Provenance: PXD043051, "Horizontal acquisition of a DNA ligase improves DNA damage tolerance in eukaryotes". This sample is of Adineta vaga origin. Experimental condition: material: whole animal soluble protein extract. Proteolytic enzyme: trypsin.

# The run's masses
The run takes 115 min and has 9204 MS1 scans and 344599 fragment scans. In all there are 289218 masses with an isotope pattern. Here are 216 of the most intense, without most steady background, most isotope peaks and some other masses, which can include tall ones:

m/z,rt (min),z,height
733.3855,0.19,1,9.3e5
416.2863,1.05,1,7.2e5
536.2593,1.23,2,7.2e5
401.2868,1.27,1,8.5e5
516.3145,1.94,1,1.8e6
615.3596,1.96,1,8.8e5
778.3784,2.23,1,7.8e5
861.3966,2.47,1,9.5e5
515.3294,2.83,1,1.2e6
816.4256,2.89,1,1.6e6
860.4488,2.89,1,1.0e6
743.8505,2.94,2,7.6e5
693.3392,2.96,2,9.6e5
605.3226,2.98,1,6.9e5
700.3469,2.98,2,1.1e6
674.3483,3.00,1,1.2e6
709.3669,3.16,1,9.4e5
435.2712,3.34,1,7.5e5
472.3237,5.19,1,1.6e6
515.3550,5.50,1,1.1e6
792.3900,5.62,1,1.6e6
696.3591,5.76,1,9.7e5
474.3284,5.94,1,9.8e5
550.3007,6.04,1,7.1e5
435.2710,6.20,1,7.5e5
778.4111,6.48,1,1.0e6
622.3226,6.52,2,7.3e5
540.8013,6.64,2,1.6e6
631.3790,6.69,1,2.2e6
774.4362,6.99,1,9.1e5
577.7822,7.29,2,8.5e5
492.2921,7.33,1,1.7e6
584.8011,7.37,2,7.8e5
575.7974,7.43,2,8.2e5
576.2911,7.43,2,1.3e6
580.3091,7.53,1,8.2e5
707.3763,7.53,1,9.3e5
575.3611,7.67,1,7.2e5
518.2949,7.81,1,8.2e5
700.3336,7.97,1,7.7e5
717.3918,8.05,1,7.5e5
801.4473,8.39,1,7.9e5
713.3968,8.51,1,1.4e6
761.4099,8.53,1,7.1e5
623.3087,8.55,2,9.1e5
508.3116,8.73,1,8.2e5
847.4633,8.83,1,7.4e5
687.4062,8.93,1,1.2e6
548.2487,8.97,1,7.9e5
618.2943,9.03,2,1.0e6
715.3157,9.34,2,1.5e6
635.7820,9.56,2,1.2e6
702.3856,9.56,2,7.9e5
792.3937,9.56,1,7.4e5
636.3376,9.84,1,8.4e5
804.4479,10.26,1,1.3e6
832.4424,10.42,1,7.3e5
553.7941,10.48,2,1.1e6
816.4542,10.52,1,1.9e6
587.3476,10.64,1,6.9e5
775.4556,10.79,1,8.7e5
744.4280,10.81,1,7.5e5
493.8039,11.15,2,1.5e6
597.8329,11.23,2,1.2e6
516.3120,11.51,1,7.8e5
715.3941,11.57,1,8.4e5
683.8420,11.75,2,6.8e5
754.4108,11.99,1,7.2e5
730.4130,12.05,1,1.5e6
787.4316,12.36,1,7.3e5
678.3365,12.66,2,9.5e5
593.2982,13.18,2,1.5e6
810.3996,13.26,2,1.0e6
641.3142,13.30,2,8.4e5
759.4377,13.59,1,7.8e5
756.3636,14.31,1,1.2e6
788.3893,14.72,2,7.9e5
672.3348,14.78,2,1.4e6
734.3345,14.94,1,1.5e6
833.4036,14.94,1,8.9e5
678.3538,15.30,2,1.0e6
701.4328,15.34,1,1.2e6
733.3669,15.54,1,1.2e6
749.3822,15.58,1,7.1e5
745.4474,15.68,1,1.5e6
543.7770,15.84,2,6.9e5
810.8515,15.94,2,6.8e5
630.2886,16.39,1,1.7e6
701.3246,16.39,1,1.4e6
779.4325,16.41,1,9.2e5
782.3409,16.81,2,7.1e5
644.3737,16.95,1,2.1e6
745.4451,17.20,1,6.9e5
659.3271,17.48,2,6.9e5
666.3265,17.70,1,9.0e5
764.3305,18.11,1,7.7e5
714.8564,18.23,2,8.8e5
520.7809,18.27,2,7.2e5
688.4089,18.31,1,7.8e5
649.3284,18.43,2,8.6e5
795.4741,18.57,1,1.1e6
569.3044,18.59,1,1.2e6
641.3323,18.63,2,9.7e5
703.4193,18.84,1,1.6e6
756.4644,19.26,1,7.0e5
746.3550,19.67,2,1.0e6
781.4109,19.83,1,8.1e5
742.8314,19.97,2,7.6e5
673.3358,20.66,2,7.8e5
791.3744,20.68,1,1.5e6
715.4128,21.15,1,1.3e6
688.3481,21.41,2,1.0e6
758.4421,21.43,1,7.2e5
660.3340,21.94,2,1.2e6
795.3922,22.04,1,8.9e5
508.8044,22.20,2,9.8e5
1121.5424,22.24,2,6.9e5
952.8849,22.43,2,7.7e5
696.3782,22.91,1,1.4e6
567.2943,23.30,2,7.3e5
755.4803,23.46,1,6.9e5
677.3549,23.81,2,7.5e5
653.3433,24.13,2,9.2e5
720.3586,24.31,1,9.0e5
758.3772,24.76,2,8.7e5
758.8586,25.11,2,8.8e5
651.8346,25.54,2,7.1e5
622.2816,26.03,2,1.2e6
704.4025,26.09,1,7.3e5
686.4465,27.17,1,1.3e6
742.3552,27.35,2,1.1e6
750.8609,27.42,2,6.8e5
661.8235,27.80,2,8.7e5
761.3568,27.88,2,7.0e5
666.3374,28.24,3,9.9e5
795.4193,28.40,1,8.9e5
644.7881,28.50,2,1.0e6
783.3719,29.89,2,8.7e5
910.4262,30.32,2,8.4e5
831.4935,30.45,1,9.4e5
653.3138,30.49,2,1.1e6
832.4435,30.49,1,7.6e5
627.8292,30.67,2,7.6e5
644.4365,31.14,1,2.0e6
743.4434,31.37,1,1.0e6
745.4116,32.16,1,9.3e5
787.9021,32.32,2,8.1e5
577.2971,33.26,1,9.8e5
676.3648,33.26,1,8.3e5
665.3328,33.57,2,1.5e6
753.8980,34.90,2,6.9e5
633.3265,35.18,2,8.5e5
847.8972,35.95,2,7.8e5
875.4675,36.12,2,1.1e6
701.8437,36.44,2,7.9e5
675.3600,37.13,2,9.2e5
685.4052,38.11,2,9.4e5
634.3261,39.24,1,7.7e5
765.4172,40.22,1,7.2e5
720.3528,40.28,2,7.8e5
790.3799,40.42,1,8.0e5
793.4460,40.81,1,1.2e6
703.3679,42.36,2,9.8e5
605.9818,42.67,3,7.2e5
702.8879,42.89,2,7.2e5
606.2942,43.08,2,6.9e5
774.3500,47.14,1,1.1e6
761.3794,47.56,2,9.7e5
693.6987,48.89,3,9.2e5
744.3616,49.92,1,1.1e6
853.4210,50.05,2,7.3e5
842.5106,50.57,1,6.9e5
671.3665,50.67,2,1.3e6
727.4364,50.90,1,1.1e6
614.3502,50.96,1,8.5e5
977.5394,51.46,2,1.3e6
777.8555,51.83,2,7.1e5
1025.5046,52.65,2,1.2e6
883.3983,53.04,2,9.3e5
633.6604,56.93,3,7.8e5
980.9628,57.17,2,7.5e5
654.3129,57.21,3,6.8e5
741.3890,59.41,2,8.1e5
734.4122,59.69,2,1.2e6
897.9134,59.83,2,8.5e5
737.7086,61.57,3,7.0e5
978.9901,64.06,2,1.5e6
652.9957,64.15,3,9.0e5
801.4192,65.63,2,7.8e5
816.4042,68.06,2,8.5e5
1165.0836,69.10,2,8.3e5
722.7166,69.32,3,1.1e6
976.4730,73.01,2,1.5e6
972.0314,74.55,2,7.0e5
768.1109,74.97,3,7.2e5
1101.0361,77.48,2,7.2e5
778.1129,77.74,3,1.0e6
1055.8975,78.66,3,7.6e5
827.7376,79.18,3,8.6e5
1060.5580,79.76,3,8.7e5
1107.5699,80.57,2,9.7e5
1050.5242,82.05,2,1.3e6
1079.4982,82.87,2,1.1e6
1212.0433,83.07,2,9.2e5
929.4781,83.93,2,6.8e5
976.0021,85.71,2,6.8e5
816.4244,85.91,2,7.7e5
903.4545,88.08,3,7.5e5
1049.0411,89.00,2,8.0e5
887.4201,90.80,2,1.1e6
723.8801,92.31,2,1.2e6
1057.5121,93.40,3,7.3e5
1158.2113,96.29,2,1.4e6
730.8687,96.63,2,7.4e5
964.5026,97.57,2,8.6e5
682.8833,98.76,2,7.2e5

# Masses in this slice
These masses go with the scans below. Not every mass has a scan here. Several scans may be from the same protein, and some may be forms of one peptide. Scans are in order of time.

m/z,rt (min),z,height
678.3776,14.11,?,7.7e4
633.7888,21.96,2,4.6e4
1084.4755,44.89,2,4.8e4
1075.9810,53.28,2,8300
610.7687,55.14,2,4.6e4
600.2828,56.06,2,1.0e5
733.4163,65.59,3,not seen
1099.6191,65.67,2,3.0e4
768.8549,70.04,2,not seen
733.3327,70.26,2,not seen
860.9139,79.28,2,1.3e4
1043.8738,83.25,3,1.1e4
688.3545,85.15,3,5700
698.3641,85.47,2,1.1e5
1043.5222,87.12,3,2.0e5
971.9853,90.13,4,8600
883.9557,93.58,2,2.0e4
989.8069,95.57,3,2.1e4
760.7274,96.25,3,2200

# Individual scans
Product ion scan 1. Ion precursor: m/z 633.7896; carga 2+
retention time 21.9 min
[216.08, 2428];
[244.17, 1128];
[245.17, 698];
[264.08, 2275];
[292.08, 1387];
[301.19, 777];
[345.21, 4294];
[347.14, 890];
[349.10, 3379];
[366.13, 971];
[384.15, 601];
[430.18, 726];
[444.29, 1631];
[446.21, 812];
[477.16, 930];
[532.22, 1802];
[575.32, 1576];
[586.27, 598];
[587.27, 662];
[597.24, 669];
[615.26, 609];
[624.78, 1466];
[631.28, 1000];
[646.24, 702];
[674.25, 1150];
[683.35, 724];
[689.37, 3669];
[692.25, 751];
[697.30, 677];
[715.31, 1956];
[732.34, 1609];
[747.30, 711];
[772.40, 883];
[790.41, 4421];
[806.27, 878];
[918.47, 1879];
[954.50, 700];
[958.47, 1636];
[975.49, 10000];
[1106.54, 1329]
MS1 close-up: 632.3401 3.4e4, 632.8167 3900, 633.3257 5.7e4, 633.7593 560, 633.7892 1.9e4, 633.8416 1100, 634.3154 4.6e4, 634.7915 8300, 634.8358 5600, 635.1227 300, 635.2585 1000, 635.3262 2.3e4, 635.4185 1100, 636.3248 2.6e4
Best hit: C(+57.02)MGQTNMVTPK
Estimated probability: 0.99
From: DUF4200 domain-containing protein (XAT740_LOCUS7468, A0A813YV36, Adineta ricciae)
Assigned peaks:
244.17	y2 +PK
345.21	y3 +T
444.29	y4 +V
575.32	y5 +M
689.37	y6 +N
790.41	y7 +T
918.47	y8 +Q
975.49	y9 +G
1106.54	y10 +M
292.08	b2 +C(+57.02)M
349.10	b3 +G
477.16	b4 +Q
692.25	b6 +TN
772.40	y7-H2O
958.47	y9-NH3
674.25	b6-H2O
806.27	b7-NH3
264.08	a2
624.78	precursor-H2O^2
446.21	int. TNMV

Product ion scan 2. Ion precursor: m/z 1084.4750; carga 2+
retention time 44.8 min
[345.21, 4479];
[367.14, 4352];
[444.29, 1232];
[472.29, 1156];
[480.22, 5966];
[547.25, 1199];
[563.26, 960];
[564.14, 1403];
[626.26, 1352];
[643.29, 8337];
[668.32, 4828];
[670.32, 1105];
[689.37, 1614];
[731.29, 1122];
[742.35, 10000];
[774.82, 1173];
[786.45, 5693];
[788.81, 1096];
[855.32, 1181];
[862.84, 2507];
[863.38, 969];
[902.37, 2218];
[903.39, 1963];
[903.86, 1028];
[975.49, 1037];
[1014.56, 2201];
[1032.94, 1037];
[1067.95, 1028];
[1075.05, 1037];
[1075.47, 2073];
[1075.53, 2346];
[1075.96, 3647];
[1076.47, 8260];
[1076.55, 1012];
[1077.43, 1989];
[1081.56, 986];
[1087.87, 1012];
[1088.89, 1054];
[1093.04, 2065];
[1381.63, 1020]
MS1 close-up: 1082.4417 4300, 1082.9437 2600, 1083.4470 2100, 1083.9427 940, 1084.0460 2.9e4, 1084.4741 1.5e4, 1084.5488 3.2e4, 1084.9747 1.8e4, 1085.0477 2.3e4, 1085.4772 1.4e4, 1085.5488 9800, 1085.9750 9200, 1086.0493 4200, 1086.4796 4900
Relative to scan 1, the neutral mass is about 901.37 Da heavier. The peaks in common include that scan's y3, y4, y6 and y9.
Best hit: HNDIYVC(+57.02)C(+57.02)MGQTNMVTPK
Estimated probability: 0.99
From: DUF4200 domain-containing protein (XAT740_LOCUS7468, A0A813YV36, Adineta ricciae)
Assigned peaks:
345.21	y3 +TPK
444.29	y4 +V
689.37	y6 +NM
975.49	y9 +GQT
367.14	b3 +HND
480.22	b4 +I
643.29	b5 +Y
742.35	b6 +V
902.37	b7 +C(+57.02)
862.84	b14^2
626.26	b5-NH3
731.29	b12-H2O^2
788.81	b13-NH3^2
903.86	b15-NH3^2
1075.47	precursor-H2O^2
1075.96	precursor-NH3^2
1076.47	precursor-NH3^2 iso1

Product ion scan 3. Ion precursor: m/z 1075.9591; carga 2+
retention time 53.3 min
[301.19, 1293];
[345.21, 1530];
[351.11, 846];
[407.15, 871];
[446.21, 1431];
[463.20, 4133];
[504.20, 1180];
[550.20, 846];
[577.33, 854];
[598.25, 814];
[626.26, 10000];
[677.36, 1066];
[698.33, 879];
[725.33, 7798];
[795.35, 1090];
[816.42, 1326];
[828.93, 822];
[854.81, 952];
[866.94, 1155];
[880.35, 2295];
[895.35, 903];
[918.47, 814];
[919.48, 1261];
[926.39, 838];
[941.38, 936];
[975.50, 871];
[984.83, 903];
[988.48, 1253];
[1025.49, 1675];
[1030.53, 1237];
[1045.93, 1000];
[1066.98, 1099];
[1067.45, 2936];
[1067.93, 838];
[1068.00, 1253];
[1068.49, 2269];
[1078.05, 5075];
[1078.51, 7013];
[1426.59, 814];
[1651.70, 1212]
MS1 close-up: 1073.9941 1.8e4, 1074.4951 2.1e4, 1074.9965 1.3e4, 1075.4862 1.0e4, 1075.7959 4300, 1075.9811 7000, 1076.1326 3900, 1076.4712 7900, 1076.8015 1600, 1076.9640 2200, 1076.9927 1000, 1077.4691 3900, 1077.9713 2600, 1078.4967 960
Best hit: HN(-17.03)DIYVC(+57.02)C(+57.02)MGQTNMVTPK
Estimated probability: 0.35
From: DUF4200 domain-containing protein (XAT740_LOCUS7468, A0A813YV36, Adineta ricciae), if the peptide is right
Assigned peaks:
345.21	y3 +TPK
918.47	y8
975.50	y9 +G
1426.59	y12 +C(+57.02)C(+57.02)M
463.20	b4
626.26	b5 +Y
725.33	b6 +V
895.35	b15-NH3^2
1067.45	precursor-NH3^2
446.21	int. TNMV

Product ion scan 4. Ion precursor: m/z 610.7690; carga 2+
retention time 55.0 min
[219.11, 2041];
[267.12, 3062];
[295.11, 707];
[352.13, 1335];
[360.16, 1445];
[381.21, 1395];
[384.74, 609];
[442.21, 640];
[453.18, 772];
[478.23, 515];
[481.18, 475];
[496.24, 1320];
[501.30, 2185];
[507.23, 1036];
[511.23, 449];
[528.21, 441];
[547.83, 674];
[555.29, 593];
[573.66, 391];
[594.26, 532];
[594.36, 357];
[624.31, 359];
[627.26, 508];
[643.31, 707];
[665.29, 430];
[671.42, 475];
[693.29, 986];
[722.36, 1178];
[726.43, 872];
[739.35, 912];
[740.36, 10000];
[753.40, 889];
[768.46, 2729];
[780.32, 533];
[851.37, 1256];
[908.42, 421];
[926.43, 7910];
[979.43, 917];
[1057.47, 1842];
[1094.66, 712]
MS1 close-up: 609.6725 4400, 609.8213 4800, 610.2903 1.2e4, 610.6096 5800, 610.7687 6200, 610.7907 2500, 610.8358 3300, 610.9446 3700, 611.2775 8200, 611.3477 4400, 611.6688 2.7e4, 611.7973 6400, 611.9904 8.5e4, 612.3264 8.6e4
Best hit: YMGEPFDFSK
Estimated probability: 0.99
From: DUF4200 domain-containing protein (XAT740_LOCUS7468, A0A813YV36, Adineta ricciae)
Assigned peaks:
381.21	y3 +FSK
496.24	y4 +D
643.31	y5 +F
740.36	y6 +P
926.43	y8 +GE
1057.47	y9 +M
295.11	b2 +YM
352.13	b3 +G
481.18	b4 +E
478.23	y4-H2O
722.36	y6-H2O
908.42	y8-H2O
267.12	a2
453.18	a4
360.16	int. PFD
507.23	int. PFDF
594.26	int. PFDFS

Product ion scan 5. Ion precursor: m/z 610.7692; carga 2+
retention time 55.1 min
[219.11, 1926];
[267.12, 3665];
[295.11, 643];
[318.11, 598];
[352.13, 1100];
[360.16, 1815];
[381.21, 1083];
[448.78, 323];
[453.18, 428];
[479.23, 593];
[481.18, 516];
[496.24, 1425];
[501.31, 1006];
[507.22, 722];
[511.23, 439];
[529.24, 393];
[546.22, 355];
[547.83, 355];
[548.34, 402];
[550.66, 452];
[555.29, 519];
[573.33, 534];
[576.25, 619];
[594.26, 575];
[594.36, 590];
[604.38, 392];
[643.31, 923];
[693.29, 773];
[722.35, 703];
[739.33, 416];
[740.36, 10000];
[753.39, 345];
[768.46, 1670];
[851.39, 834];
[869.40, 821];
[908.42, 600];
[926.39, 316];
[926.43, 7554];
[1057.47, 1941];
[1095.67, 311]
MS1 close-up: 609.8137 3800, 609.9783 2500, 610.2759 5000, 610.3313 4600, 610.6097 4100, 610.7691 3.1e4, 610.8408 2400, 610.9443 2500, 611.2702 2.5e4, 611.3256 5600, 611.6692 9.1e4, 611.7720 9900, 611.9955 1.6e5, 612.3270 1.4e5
The same precursor as scan 4 and at about the same time. Shared peaks include scan 4's b3, b4, y3, y4, y5, y6, y8 and y9.
Best hit: YMGEPFDFSK
Estimated probability: 0.99
From: DUF4200 domain-containing protein (XAT740_LOCUS7468, A0A813YV36, Adineta ricciae)
Assigned peaks:
381.21	y3 +FSK
496.24	y4 +D
643.31	y5 +F
740.36	y6 +P
869.40	y7 +E
926.43	y8 +G
1057.47	y9 +M
529.24	y9^2
295.11	b2 +YM
352.13	b3 +G
481.18	b4 +E
722.35	y6-H2O
851.39	y7-H2O
908.42	y8-H2O
267.12	a2
453.18	a4
318.11	int. MGE
360.16	int. PFD
507.22	int. PFDF
594.26	int. PFDFS

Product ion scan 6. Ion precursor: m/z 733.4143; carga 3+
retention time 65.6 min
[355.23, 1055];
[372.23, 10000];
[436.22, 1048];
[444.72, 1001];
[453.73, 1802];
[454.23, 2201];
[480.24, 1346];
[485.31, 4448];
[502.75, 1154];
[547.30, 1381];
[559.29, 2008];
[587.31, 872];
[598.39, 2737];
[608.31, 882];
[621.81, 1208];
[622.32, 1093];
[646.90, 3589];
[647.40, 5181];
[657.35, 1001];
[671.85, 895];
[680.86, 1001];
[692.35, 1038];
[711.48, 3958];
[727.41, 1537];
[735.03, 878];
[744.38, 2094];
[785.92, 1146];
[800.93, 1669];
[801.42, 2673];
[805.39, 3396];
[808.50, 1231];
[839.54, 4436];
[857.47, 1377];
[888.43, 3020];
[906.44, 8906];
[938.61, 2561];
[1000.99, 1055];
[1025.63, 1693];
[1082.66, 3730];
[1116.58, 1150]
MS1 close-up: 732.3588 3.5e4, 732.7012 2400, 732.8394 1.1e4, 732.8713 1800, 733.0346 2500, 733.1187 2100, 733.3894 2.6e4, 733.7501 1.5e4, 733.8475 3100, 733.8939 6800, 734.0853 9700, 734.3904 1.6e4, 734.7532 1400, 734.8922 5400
Best hit: HPVNVGSNTPPGSIQIIIPQK selected as M+2
Estimated probability: 0.60
Close rivals: HPVNVGSNPTPGSIQIIIPQK selected as M+2 [0.15]
The order of two neighbouring residues is in doubt.
Assigned peaks, assuming the first:
372.23	y3 +PQK
485.31	y4 +I
598.39	y5 +I
711.48	y6 +I
839.54	y7 +Q
547.30	b5
805.39	b8 +GSN
906.44	b9 +T
453.73	b9^2
888.43	b9-H2O
444.72	b9-H2O^2
355.23	int. IQI
454.23	b9^2 iso1

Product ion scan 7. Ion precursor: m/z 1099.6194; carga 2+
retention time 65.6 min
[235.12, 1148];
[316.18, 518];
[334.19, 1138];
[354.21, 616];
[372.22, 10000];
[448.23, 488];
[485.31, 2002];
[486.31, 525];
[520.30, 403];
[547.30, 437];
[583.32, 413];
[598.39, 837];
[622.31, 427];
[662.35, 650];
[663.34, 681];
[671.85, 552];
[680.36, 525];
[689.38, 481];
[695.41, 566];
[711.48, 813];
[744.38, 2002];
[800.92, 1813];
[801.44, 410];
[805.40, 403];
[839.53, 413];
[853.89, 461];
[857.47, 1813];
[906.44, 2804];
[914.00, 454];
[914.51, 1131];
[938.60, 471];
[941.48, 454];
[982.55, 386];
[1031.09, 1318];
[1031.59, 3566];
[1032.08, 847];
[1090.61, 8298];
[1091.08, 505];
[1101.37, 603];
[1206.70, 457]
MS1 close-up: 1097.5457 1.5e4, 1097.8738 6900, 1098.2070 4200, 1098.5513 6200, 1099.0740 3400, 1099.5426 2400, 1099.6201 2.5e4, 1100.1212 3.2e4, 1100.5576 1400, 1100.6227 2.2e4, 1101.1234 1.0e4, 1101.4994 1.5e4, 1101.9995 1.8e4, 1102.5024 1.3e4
Best hit: HPVNVGSNPTPGSIQIIIPQK selected as M+2
Estimated probability: 0.98
From: DUF4200 domain-containing protein (XAT740_LOCUS7468, A0A813YV36, Adineta ricciae)
Assigned peaks:
372.22	y3 +PQK
485.31	y4 +I
598.39	y5 +I
711.48	y6 +I
839.53	y7 +Q
235.12	b2 +HP
334.19	b3 +V
448.23	b4 +N
547.30	b5 +V
805.40	b8 +GSN
354.21	y3-H2O
316.18	b3-H2O

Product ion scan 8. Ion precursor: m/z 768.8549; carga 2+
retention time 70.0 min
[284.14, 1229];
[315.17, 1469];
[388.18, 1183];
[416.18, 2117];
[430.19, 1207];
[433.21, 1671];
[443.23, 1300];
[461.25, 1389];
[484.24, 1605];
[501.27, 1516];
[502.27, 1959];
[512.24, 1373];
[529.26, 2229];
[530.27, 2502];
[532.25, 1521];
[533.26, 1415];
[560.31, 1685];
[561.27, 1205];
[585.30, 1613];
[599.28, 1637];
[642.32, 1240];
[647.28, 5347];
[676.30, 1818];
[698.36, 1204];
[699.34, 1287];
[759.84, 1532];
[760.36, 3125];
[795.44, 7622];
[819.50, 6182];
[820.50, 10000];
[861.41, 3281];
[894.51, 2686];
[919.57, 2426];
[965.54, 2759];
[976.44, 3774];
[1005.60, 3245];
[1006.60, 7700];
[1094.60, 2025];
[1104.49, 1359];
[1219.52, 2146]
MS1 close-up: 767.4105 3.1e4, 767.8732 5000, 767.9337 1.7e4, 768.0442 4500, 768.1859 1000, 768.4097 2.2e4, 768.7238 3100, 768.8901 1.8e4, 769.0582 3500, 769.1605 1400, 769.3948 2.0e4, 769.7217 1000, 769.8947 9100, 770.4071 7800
Best hit: FGLDQDTIDFTGHA
Estimated probability: 0.99
From: DUF4200 domain-containing protein (XAT740_LOCUS7468, A0A813YV36, Adineta ricciae)
Assigned peaks:
284.14	y3 +GHA
532.25	y5 +FT
647.28	y6 +D
760.36	y7 +I
861.41	y8 +T
976.44	y9 +D
1104.49	y10 +Q
1219.52	y11 +D
433.21	b4
561.27	b5 +Q
676.30	b6 +D
759.84	precursor-H2O^2

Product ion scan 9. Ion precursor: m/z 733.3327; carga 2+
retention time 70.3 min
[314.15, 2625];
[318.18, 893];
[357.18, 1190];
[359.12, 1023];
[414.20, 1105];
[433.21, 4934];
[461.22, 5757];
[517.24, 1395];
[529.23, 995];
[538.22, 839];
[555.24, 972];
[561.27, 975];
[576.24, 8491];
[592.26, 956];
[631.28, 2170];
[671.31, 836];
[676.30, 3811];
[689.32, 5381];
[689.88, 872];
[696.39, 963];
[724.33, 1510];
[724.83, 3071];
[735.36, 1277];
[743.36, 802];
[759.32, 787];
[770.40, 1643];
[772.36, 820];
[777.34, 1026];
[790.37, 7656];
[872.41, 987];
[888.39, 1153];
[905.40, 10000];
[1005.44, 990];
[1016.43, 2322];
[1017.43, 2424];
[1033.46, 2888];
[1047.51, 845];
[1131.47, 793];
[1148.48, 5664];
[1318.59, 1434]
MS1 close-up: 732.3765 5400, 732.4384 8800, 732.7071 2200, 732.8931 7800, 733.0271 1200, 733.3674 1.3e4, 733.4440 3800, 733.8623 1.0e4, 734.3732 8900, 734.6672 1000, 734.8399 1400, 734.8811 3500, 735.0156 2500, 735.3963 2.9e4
Relative to scan 8, this peptide measures about 71.04 Da lighter. Shared peaks include scan 8's b4, b5 and b6. Shifted by that mass: scan 8's y5 to 461.22 (y4 here), y6 to 576.24 (y5 here), y7 to 689.32 (y6 here), y8 to 790.37 (y7 here), y9 to 905.40 (y8 here).
Best hit: FGLDQDTIDFTGH
Estimated probability: 0.99
From: DUF4200 domain-containing protein (XAT740_LOCUS7468, A0A813YV36, Adineta ricciae)
Assigned peaks:
314.15	y3 +TGH
461.22	y4 +F
576.24	y5 +D
689.32	y6 +I
790.37	y7 +T
905.40	y8 +D
1033.46	y9 +Q
1148.48	y10 +D
631.28	y11^2 +L
1318.59	y12 +G
318.18	b3 +FGL
433.21	b4 +D
561.27	b5 +Q
676.30	b6 +D
777.34	b7 +T
1005.44	b9 +ID
671.31	y6-H2O
772.36	y7-H2O
1016.43	y9-NH3
1131.47	y10-NH3
759.32	b7-H2O
872.41	b8-H2O
724.33	precursor-H2O^2
357.18	int. LDQ
359.12	int. DQD
414.20	int. GLDQ
1017.43	y9-NH3 iso1

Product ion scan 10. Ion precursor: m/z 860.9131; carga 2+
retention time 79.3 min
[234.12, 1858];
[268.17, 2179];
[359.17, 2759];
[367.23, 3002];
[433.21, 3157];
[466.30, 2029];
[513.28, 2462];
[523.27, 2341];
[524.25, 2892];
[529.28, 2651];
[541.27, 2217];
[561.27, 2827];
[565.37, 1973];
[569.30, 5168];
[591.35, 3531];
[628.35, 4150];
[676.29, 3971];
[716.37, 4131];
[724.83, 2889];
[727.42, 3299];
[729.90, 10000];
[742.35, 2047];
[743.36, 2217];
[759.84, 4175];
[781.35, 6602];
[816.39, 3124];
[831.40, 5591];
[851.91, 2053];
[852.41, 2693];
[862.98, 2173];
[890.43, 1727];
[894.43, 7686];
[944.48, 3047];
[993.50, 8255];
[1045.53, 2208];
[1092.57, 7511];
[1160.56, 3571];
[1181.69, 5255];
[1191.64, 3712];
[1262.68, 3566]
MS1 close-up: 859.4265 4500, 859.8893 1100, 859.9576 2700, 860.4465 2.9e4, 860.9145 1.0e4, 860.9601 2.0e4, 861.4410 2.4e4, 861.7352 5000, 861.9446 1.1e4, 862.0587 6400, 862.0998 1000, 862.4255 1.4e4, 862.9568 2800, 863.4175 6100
Against scan 8, this peptide measures about 184.12 Da heavier. Recurring here: scan 8's b4, b5 and b6. Shifted by that mass: scan 8's y5 to 716.37 (y7 here), y6 to 831.40 (y8 here), y7 to 944.48 (y9 here), y8 to 1045.53 (y10 here), y9 to 1160.56 (y11 here).
Best hit: FGLDQDTIDFTGHALA
Estimated probability: 0.99
From: DUF4200 domain-containing protein (XAT740_LOCUS7468, A0A813YV36, Adineta ricciae)
Assigned peaks:
569.30	y6
716.37	y7 +F
831.40	y8 +D
944.48	y9 +I
1045.53	y10 +T
523.27	y10^2
1160.56	y11 +D
433.21	b4
561.27	b5 +Q
676.29	b6 +D
890.43	b8 +TI
759.84	b14^2
816.39	b15^2 +L
851.91	precursor-H2O^2
852.41	precursor-H2O^2 iso1

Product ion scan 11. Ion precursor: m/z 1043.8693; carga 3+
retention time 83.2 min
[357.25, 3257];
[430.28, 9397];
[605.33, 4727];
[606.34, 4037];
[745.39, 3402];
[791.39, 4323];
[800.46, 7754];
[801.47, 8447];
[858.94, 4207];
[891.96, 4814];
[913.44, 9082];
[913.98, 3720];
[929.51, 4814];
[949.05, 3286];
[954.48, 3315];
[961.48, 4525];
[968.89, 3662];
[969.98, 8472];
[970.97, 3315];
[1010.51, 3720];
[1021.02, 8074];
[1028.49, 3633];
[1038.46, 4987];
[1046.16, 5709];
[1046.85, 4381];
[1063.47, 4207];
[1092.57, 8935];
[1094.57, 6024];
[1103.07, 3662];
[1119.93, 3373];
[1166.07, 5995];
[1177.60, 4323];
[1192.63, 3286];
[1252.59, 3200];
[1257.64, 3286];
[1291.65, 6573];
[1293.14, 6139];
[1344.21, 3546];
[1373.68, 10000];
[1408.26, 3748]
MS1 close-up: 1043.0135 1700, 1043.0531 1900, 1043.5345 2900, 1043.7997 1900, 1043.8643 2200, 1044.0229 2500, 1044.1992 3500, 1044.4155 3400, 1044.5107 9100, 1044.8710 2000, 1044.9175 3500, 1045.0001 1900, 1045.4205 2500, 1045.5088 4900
Best hit: LSAIYGGTYMLDKPADEIVYEN(+0.98)GVVVGVR
Estimated probability: 0.80
From: DUF4200 domain-containing protein (XAT740_LOCUS7468, A0A813YV36, Adineta ricciae), if the peptide is right
Assigned peaks:
430.28	y4
800.46	y8
929.51	y9 +E
1092.57	y10 +Y
858.94	y16^2
1291.65	y24^2
605.33	b6
791.39	b15^2
913.44	b17^2 +DE
969.98	b18^2 +I
913.98	y17-H2O^2
745.39	b8-H2O
961.48	b18-NH3^2
1010.51	b19-H2O^2

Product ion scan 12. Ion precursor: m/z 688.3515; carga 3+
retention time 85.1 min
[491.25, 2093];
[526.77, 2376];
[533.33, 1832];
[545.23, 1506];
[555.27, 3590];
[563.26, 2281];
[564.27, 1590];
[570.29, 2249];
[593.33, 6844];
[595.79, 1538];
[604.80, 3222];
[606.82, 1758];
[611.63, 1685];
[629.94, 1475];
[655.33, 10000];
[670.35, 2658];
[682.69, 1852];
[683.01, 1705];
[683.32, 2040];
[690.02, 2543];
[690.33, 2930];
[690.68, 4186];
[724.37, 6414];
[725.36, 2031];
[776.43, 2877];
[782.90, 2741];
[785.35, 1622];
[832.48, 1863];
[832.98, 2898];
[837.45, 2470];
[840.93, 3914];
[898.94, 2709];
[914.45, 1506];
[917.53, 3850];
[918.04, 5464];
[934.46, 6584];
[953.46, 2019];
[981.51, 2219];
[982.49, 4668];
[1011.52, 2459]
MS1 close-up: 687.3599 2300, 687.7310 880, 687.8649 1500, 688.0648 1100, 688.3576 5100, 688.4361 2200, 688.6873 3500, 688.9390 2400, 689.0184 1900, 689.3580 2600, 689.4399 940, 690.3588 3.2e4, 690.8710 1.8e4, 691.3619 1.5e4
Best hit: VPADEREALASSLMGLFEK
Estimated probability: 0.90
From: DUF4200 domain-containing protein (XAT740_LOCUS7468, A0A813YV36, Adineta ricciae)
Assigned peaks:
593.33	y5
724.37	y6 +M
837.45	y7 +L
1011.52	y9 +SS
840.93	y15^2
982.49	y18^2 +PAD
655.33	y18^3
981.51	b9
491.25	b9^2
526.77	b10^2 +A
570.29	b11^2 +S
670.35	b13^2 +SL
604.80	b12-H2O^2
682.69	precursor-NH3^3

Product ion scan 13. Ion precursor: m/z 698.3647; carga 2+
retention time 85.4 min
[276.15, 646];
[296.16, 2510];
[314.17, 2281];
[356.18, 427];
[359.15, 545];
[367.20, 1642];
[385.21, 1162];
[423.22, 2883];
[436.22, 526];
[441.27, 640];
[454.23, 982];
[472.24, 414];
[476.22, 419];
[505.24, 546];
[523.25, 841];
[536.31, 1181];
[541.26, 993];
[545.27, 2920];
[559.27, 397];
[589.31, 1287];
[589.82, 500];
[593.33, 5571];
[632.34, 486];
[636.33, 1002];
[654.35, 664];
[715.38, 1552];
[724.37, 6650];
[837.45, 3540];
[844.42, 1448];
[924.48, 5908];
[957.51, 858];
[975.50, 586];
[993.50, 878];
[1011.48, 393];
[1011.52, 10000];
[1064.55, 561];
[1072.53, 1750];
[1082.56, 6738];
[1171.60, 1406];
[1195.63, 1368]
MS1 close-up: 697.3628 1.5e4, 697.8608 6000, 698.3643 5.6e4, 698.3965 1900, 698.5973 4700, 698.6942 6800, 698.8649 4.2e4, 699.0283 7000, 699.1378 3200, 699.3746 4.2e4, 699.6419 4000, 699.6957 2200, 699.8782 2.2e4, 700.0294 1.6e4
Against scan 12, this peptide measures about 667.32 Da lighter. Recurring here: that scan's y5, y6, y7 and y9.
Best hit: EALASSLMGLFEK
Estimated probability: 0.99
From: DUF4200 domain-containing protein (XAT740_LOCUS7468, A0A813YV36, Adineta ricciae)
Assigned peaks:
276.15	y2 +EK
423.22	y3 +F
536.31	y4 +L
593.33	y5 +G
724.37	y6 +M
837.45	y7 +L
924.48	y8 +S
1011.52	y9 +S
1082.56	y10 +A
1195.63	y11 +L
314.17	b3 +EAL
385.21	b4 +A
472.24	b5 +S
559.27	b6 +S
993.50	y9-H2O
1064.55	y10-H2O
296.16	b3-H2O
367.20	b4-H2O
454.23	b5-H2O
541.26	b6-H2O
654.35	b7-H2O

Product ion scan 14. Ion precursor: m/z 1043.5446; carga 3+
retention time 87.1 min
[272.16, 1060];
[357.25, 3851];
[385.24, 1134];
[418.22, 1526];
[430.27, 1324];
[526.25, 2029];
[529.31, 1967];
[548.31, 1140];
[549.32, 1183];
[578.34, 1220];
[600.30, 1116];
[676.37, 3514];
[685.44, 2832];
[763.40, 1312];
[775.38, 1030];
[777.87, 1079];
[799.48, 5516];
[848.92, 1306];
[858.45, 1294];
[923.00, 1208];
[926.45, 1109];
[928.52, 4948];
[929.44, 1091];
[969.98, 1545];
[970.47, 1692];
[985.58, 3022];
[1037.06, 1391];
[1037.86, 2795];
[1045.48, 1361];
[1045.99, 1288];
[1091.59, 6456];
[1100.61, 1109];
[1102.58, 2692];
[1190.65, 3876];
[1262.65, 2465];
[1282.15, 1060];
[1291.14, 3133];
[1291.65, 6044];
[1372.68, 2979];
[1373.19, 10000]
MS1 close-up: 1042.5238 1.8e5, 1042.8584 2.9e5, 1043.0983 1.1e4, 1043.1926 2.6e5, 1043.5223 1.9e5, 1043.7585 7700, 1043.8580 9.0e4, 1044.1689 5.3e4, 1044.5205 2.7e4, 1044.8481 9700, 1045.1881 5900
Best hit: LSAIYGGTYMLDKPADEIVYENGVVVGVR
Estimated probability: 0.99
From: DUF4200 domain-containing protein (XAT740_LOCUS7468, A0A813YV36, Adineta ricciae)
Assigned peaks:
430.27	y4
685.44	y7 +GVV
799.48	y8 +N
928.52	y9 +E
1091.59	y10 +Y
1190.65	y11 +V
858.45	y16^2
1262.65	y23^2
1291.14	y24^2 +G
1372.68	y25^2 +Y
272.16	b3 +LSA
385.24	b4 +I
548.31	b5 +Y
763.40	b8 +GGT
926.45	b9 +Y
848.92	b16^2
969.98	b18^2 +EI
1282.15	y24-H2O^2
1291.65	b24-H2O^2
357.25	a4
1037.86	precursor-NH3^3
526.25	int. PADEI

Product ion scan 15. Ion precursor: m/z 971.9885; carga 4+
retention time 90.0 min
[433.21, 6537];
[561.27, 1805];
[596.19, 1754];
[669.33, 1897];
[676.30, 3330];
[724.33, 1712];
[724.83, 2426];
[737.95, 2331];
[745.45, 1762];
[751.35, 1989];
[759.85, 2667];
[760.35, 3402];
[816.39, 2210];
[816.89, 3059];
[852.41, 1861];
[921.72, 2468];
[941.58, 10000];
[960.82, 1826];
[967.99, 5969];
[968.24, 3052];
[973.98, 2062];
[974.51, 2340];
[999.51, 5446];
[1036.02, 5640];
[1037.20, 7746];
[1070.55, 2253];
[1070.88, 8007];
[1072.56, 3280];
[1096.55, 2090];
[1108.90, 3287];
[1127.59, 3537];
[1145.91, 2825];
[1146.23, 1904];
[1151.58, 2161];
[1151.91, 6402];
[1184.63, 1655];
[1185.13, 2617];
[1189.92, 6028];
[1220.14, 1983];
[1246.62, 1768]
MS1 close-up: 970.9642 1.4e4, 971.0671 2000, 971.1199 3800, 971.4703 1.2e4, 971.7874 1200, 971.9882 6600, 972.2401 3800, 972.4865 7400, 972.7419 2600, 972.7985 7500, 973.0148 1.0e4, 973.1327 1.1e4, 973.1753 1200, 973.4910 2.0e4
Best hit: FGLDQDTIDFTGHALALYSDDDYLEKPAIE(+14.02)SIK(+14.02)R
Estimated probability: 0.20
Close rivals: FGLDQDTIDFTGHALALYSDDDYLEKPAIE(+14.02)SIKR(+14.02) [0.05]
The peaks do not settle the modification site.
From: DUF4200 domain-containing protein (XAT740_LOCUS7468, A0A813YV36, Adineta ricciae), if the peptide is right
Assigned peaks, assuming the first:
941.58	y8
737.95	y12^2
1127.59	y19^2
960.82	y25^3
1070.55	y28^3 +TID
1108.90	y29^3 +D
1151.58	y30^3 +Q
1189.92	y31^3 +D
1246.62	y33^3 +GL
433.21	b4
561.27	b5 +Q
676.30	b6 +D
724.33	b13^2
759.85	b14^2 +A
816.39	b15^2 +L
751.35	b14-NH3^2
724.83	b13^2 iso1
760.35	b14^2 iso1
816.89	b15^2 iso1
1070.88	y28^3 iso1
1151.91	y30^3 iso1

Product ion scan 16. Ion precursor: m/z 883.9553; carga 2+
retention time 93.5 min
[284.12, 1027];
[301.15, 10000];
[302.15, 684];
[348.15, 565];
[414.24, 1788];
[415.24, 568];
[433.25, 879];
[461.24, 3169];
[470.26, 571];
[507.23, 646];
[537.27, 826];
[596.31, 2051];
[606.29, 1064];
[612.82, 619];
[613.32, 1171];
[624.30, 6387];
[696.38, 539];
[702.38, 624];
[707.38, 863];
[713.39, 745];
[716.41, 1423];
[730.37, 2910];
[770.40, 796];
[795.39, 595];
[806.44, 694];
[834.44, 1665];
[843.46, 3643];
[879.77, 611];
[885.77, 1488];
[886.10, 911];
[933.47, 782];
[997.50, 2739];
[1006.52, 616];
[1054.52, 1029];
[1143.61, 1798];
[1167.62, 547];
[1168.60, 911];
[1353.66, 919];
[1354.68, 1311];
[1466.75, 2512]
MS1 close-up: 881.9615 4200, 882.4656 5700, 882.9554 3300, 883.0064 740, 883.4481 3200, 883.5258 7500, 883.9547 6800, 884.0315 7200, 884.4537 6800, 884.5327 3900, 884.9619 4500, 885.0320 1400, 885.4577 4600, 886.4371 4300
Best hit: SPYLYPLYGLGELPQG
Estimated probability: 0.99
From: DUF4200 domain-containing protein (XAT740_LOCUS7468, A0A813YV36, Adineta ricciae)
Assigned peaks:
301.15	y3 +PQG
414.24	y4 +L
713.39	y7 +LGE
770.40	y8 +G
933.47	y9 +Y
1143.61	y11 +PL
348.15	b3 +SPY
461.24	b4 +L
624.30	b5 +Y
834.44	b7 +PL
997.50	b8 +Y
1054.52	b9 +G
1167.62	b10 +L
1353.66	b12 +GE
1466.75	b13 +L
284.12	y3-NH3
606.29	b5-H2O
433.25	a4
596.31	a5
806.44	a7
537.27	int. PYLY
1354.68	b12 iso1

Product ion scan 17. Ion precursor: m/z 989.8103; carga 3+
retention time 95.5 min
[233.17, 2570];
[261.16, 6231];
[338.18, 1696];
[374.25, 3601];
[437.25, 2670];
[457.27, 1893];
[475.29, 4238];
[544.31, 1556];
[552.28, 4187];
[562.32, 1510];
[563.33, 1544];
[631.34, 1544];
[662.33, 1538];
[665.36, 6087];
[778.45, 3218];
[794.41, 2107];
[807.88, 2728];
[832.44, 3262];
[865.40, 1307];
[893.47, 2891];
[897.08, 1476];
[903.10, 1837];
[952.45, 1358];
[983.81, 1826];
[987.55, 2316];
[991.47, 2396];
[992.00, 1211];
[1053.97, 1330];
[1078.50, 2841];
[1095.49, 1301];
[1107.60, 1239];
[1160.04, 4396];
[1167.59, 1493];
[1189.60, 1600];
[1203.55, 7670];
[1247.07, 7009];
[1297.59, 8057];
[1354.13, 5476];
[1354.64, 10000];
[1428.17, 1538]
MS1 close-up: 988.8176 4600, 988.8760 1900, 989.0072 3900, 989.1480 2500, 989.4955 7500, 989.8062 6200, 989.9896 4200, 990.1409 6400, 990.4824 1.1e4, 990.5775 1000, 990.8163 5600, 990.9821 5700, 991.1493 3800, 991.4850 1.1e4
Best hit: LFITSSYDATTHFESTC(+57.02)LDILDVYR
Estimated probability: 0.98
From: DUF4200 domain-containing protein (XAT740_LOCUS7468, A0A813YV36, Adineta ricciae)
Assigned peaks:
338.18	y2 +YR
437.25	y3 +V
552.28	y4 +D
665.36	y5 +L
778.45	y6 +I
893.47	y7 +D
1078.50	y18^2
1160.04	y19^2 +Y
1203.55	y20^2 +S
1247.07	y21^2 +S
1297.59	y22^2 +T
865.40	y22^3
1354.13	y23^2 +I
903.10	y23^3
261.16	b2 +LF
374.25	b3 +I
475.29	b4 +T
562.32	b5 +S
1095.49	b19^2
544.31	b5-H2O
631.34	b6-H2O
794.41	b7-H2O
233.17	a2
983.81	precursor-H2O^3
1354.64	y23^2 iso1

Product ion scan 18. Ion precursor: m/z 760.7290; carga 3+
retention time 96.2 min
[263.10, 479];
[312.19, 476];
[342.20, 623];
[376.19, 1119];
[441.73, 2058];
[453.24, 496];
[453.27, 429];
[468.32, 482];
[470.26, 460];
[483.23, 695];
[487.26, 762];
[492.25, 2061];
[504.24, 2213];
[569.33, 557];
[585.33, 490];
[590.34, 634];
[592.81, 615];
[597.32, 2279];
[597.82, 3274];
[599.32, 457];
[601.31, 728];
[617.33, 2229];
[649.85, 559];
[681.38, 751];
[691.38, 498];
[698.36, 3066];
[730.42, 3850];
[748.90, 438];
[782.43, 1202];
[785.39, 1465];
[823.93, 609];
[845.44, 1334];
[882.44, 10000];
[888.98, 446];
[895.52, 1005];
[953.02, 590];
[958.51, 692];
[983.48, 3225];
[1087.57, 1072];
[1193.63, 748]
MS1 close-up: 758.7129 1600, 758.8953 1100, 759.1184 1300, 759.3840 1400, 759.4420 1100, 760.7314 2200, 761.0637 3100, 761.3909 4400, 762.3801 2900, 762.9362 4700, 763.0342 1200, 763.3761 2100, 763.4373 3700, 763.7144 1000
Best hit: none found

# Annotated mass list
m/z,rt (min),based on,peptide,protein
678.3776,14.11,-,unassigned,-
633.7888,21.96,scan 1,C(+57.02)MGQTNMVTPK,DUF4200 domain-containing protein (A0A813YV36)
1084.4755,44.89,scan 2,HNDIYVC(+57.02)C(+57.02)MGQTNMVTPK,DUF4200 domain-containing protein (A0A813YV36)
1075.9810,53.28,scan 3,HN(-17.03)DIYVC(+57.02)C(+57.02)MGQTNMVTPK (only a guess),"DUF4200 domain-containing protein (A0A813YV36), if the peptide is right"
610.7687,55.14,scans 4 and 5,YMGEPFDFSK,DUF4200 domain-containing protein (A0A813YV36)
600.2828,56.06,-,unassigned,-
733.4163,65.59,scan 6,HPVNVGSNTPPGSIQIIIPQK selected as M+2 (uncertain),-
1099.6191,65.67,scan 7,HPVNVGSNPTPGSIQIIIPQK selected as M+2,DUF4200 domain-containing protein (A0A813YV36)
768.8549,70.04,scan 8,FGLDQDTIDFTGHA,DUF4200 domain-containing protein (A0A813YV36)
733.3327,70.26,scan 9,FGLDQDTIDFTGH,DUF4200 domain-containing protein (A0A813YV36)
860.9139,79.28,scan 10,FGLDQDTIDFTGHALA,DUF4200 domain-containing protein (A0A813YV36)
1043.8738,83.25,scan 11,LSAIYGGTYMLDKPADEIVYEN(+0.98)GVVVGVR (uncertain),"DUF4200 domain-containing protein (A0A813YV36), if the peptide is right"
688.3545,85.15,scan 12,VPADEREALASSLMGLFEK,DUF4200 domain-containing protein (A0A813YV36)
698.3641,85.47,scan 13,EALASSLMGLFEK,DUF4200 domain-containing protein (A0A813YV36)
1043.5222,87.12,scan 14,LSAIYGGTYMLDKPADEIVYENGVVVGVR,DUF4200 domain-containing protein (A0A813YV36)
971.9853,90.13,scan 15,FGLDQDTIDFTGHALALYSDDDYLEKPAIE(+14.02)SIK(+14.02)R (only a guess),"DUF4200 domain-containing protein (A0A813YV36), if the peptide is right"
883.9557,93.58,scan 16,SPYLYPLYGLGELPQG,DUF4200 domain-containing protein (A0A813YV36)
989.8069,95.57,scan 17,LFITSSYDATTHFESTC(+57.02)LDILDVYR,DUF4200 domain-containing protein (A0A813YV36)
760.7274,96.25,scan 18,unassigned,-

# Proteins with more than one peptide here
- Scans 1, 2, 4, 5, 7, 8, 9, 10, 12, 13, 14, 16 and 17: 12 peptides of DUF4200 domain-containing protein (XAT740_LOCUS7468, A0A813YV36, Adineta ricciae). These scans cover residues 118-136, 173-188, 220-235, 239-267, 304-324, 329-346, 398-422 and 424-433 of its 863 residues. Scans 3, 11 and 15 may belong here too.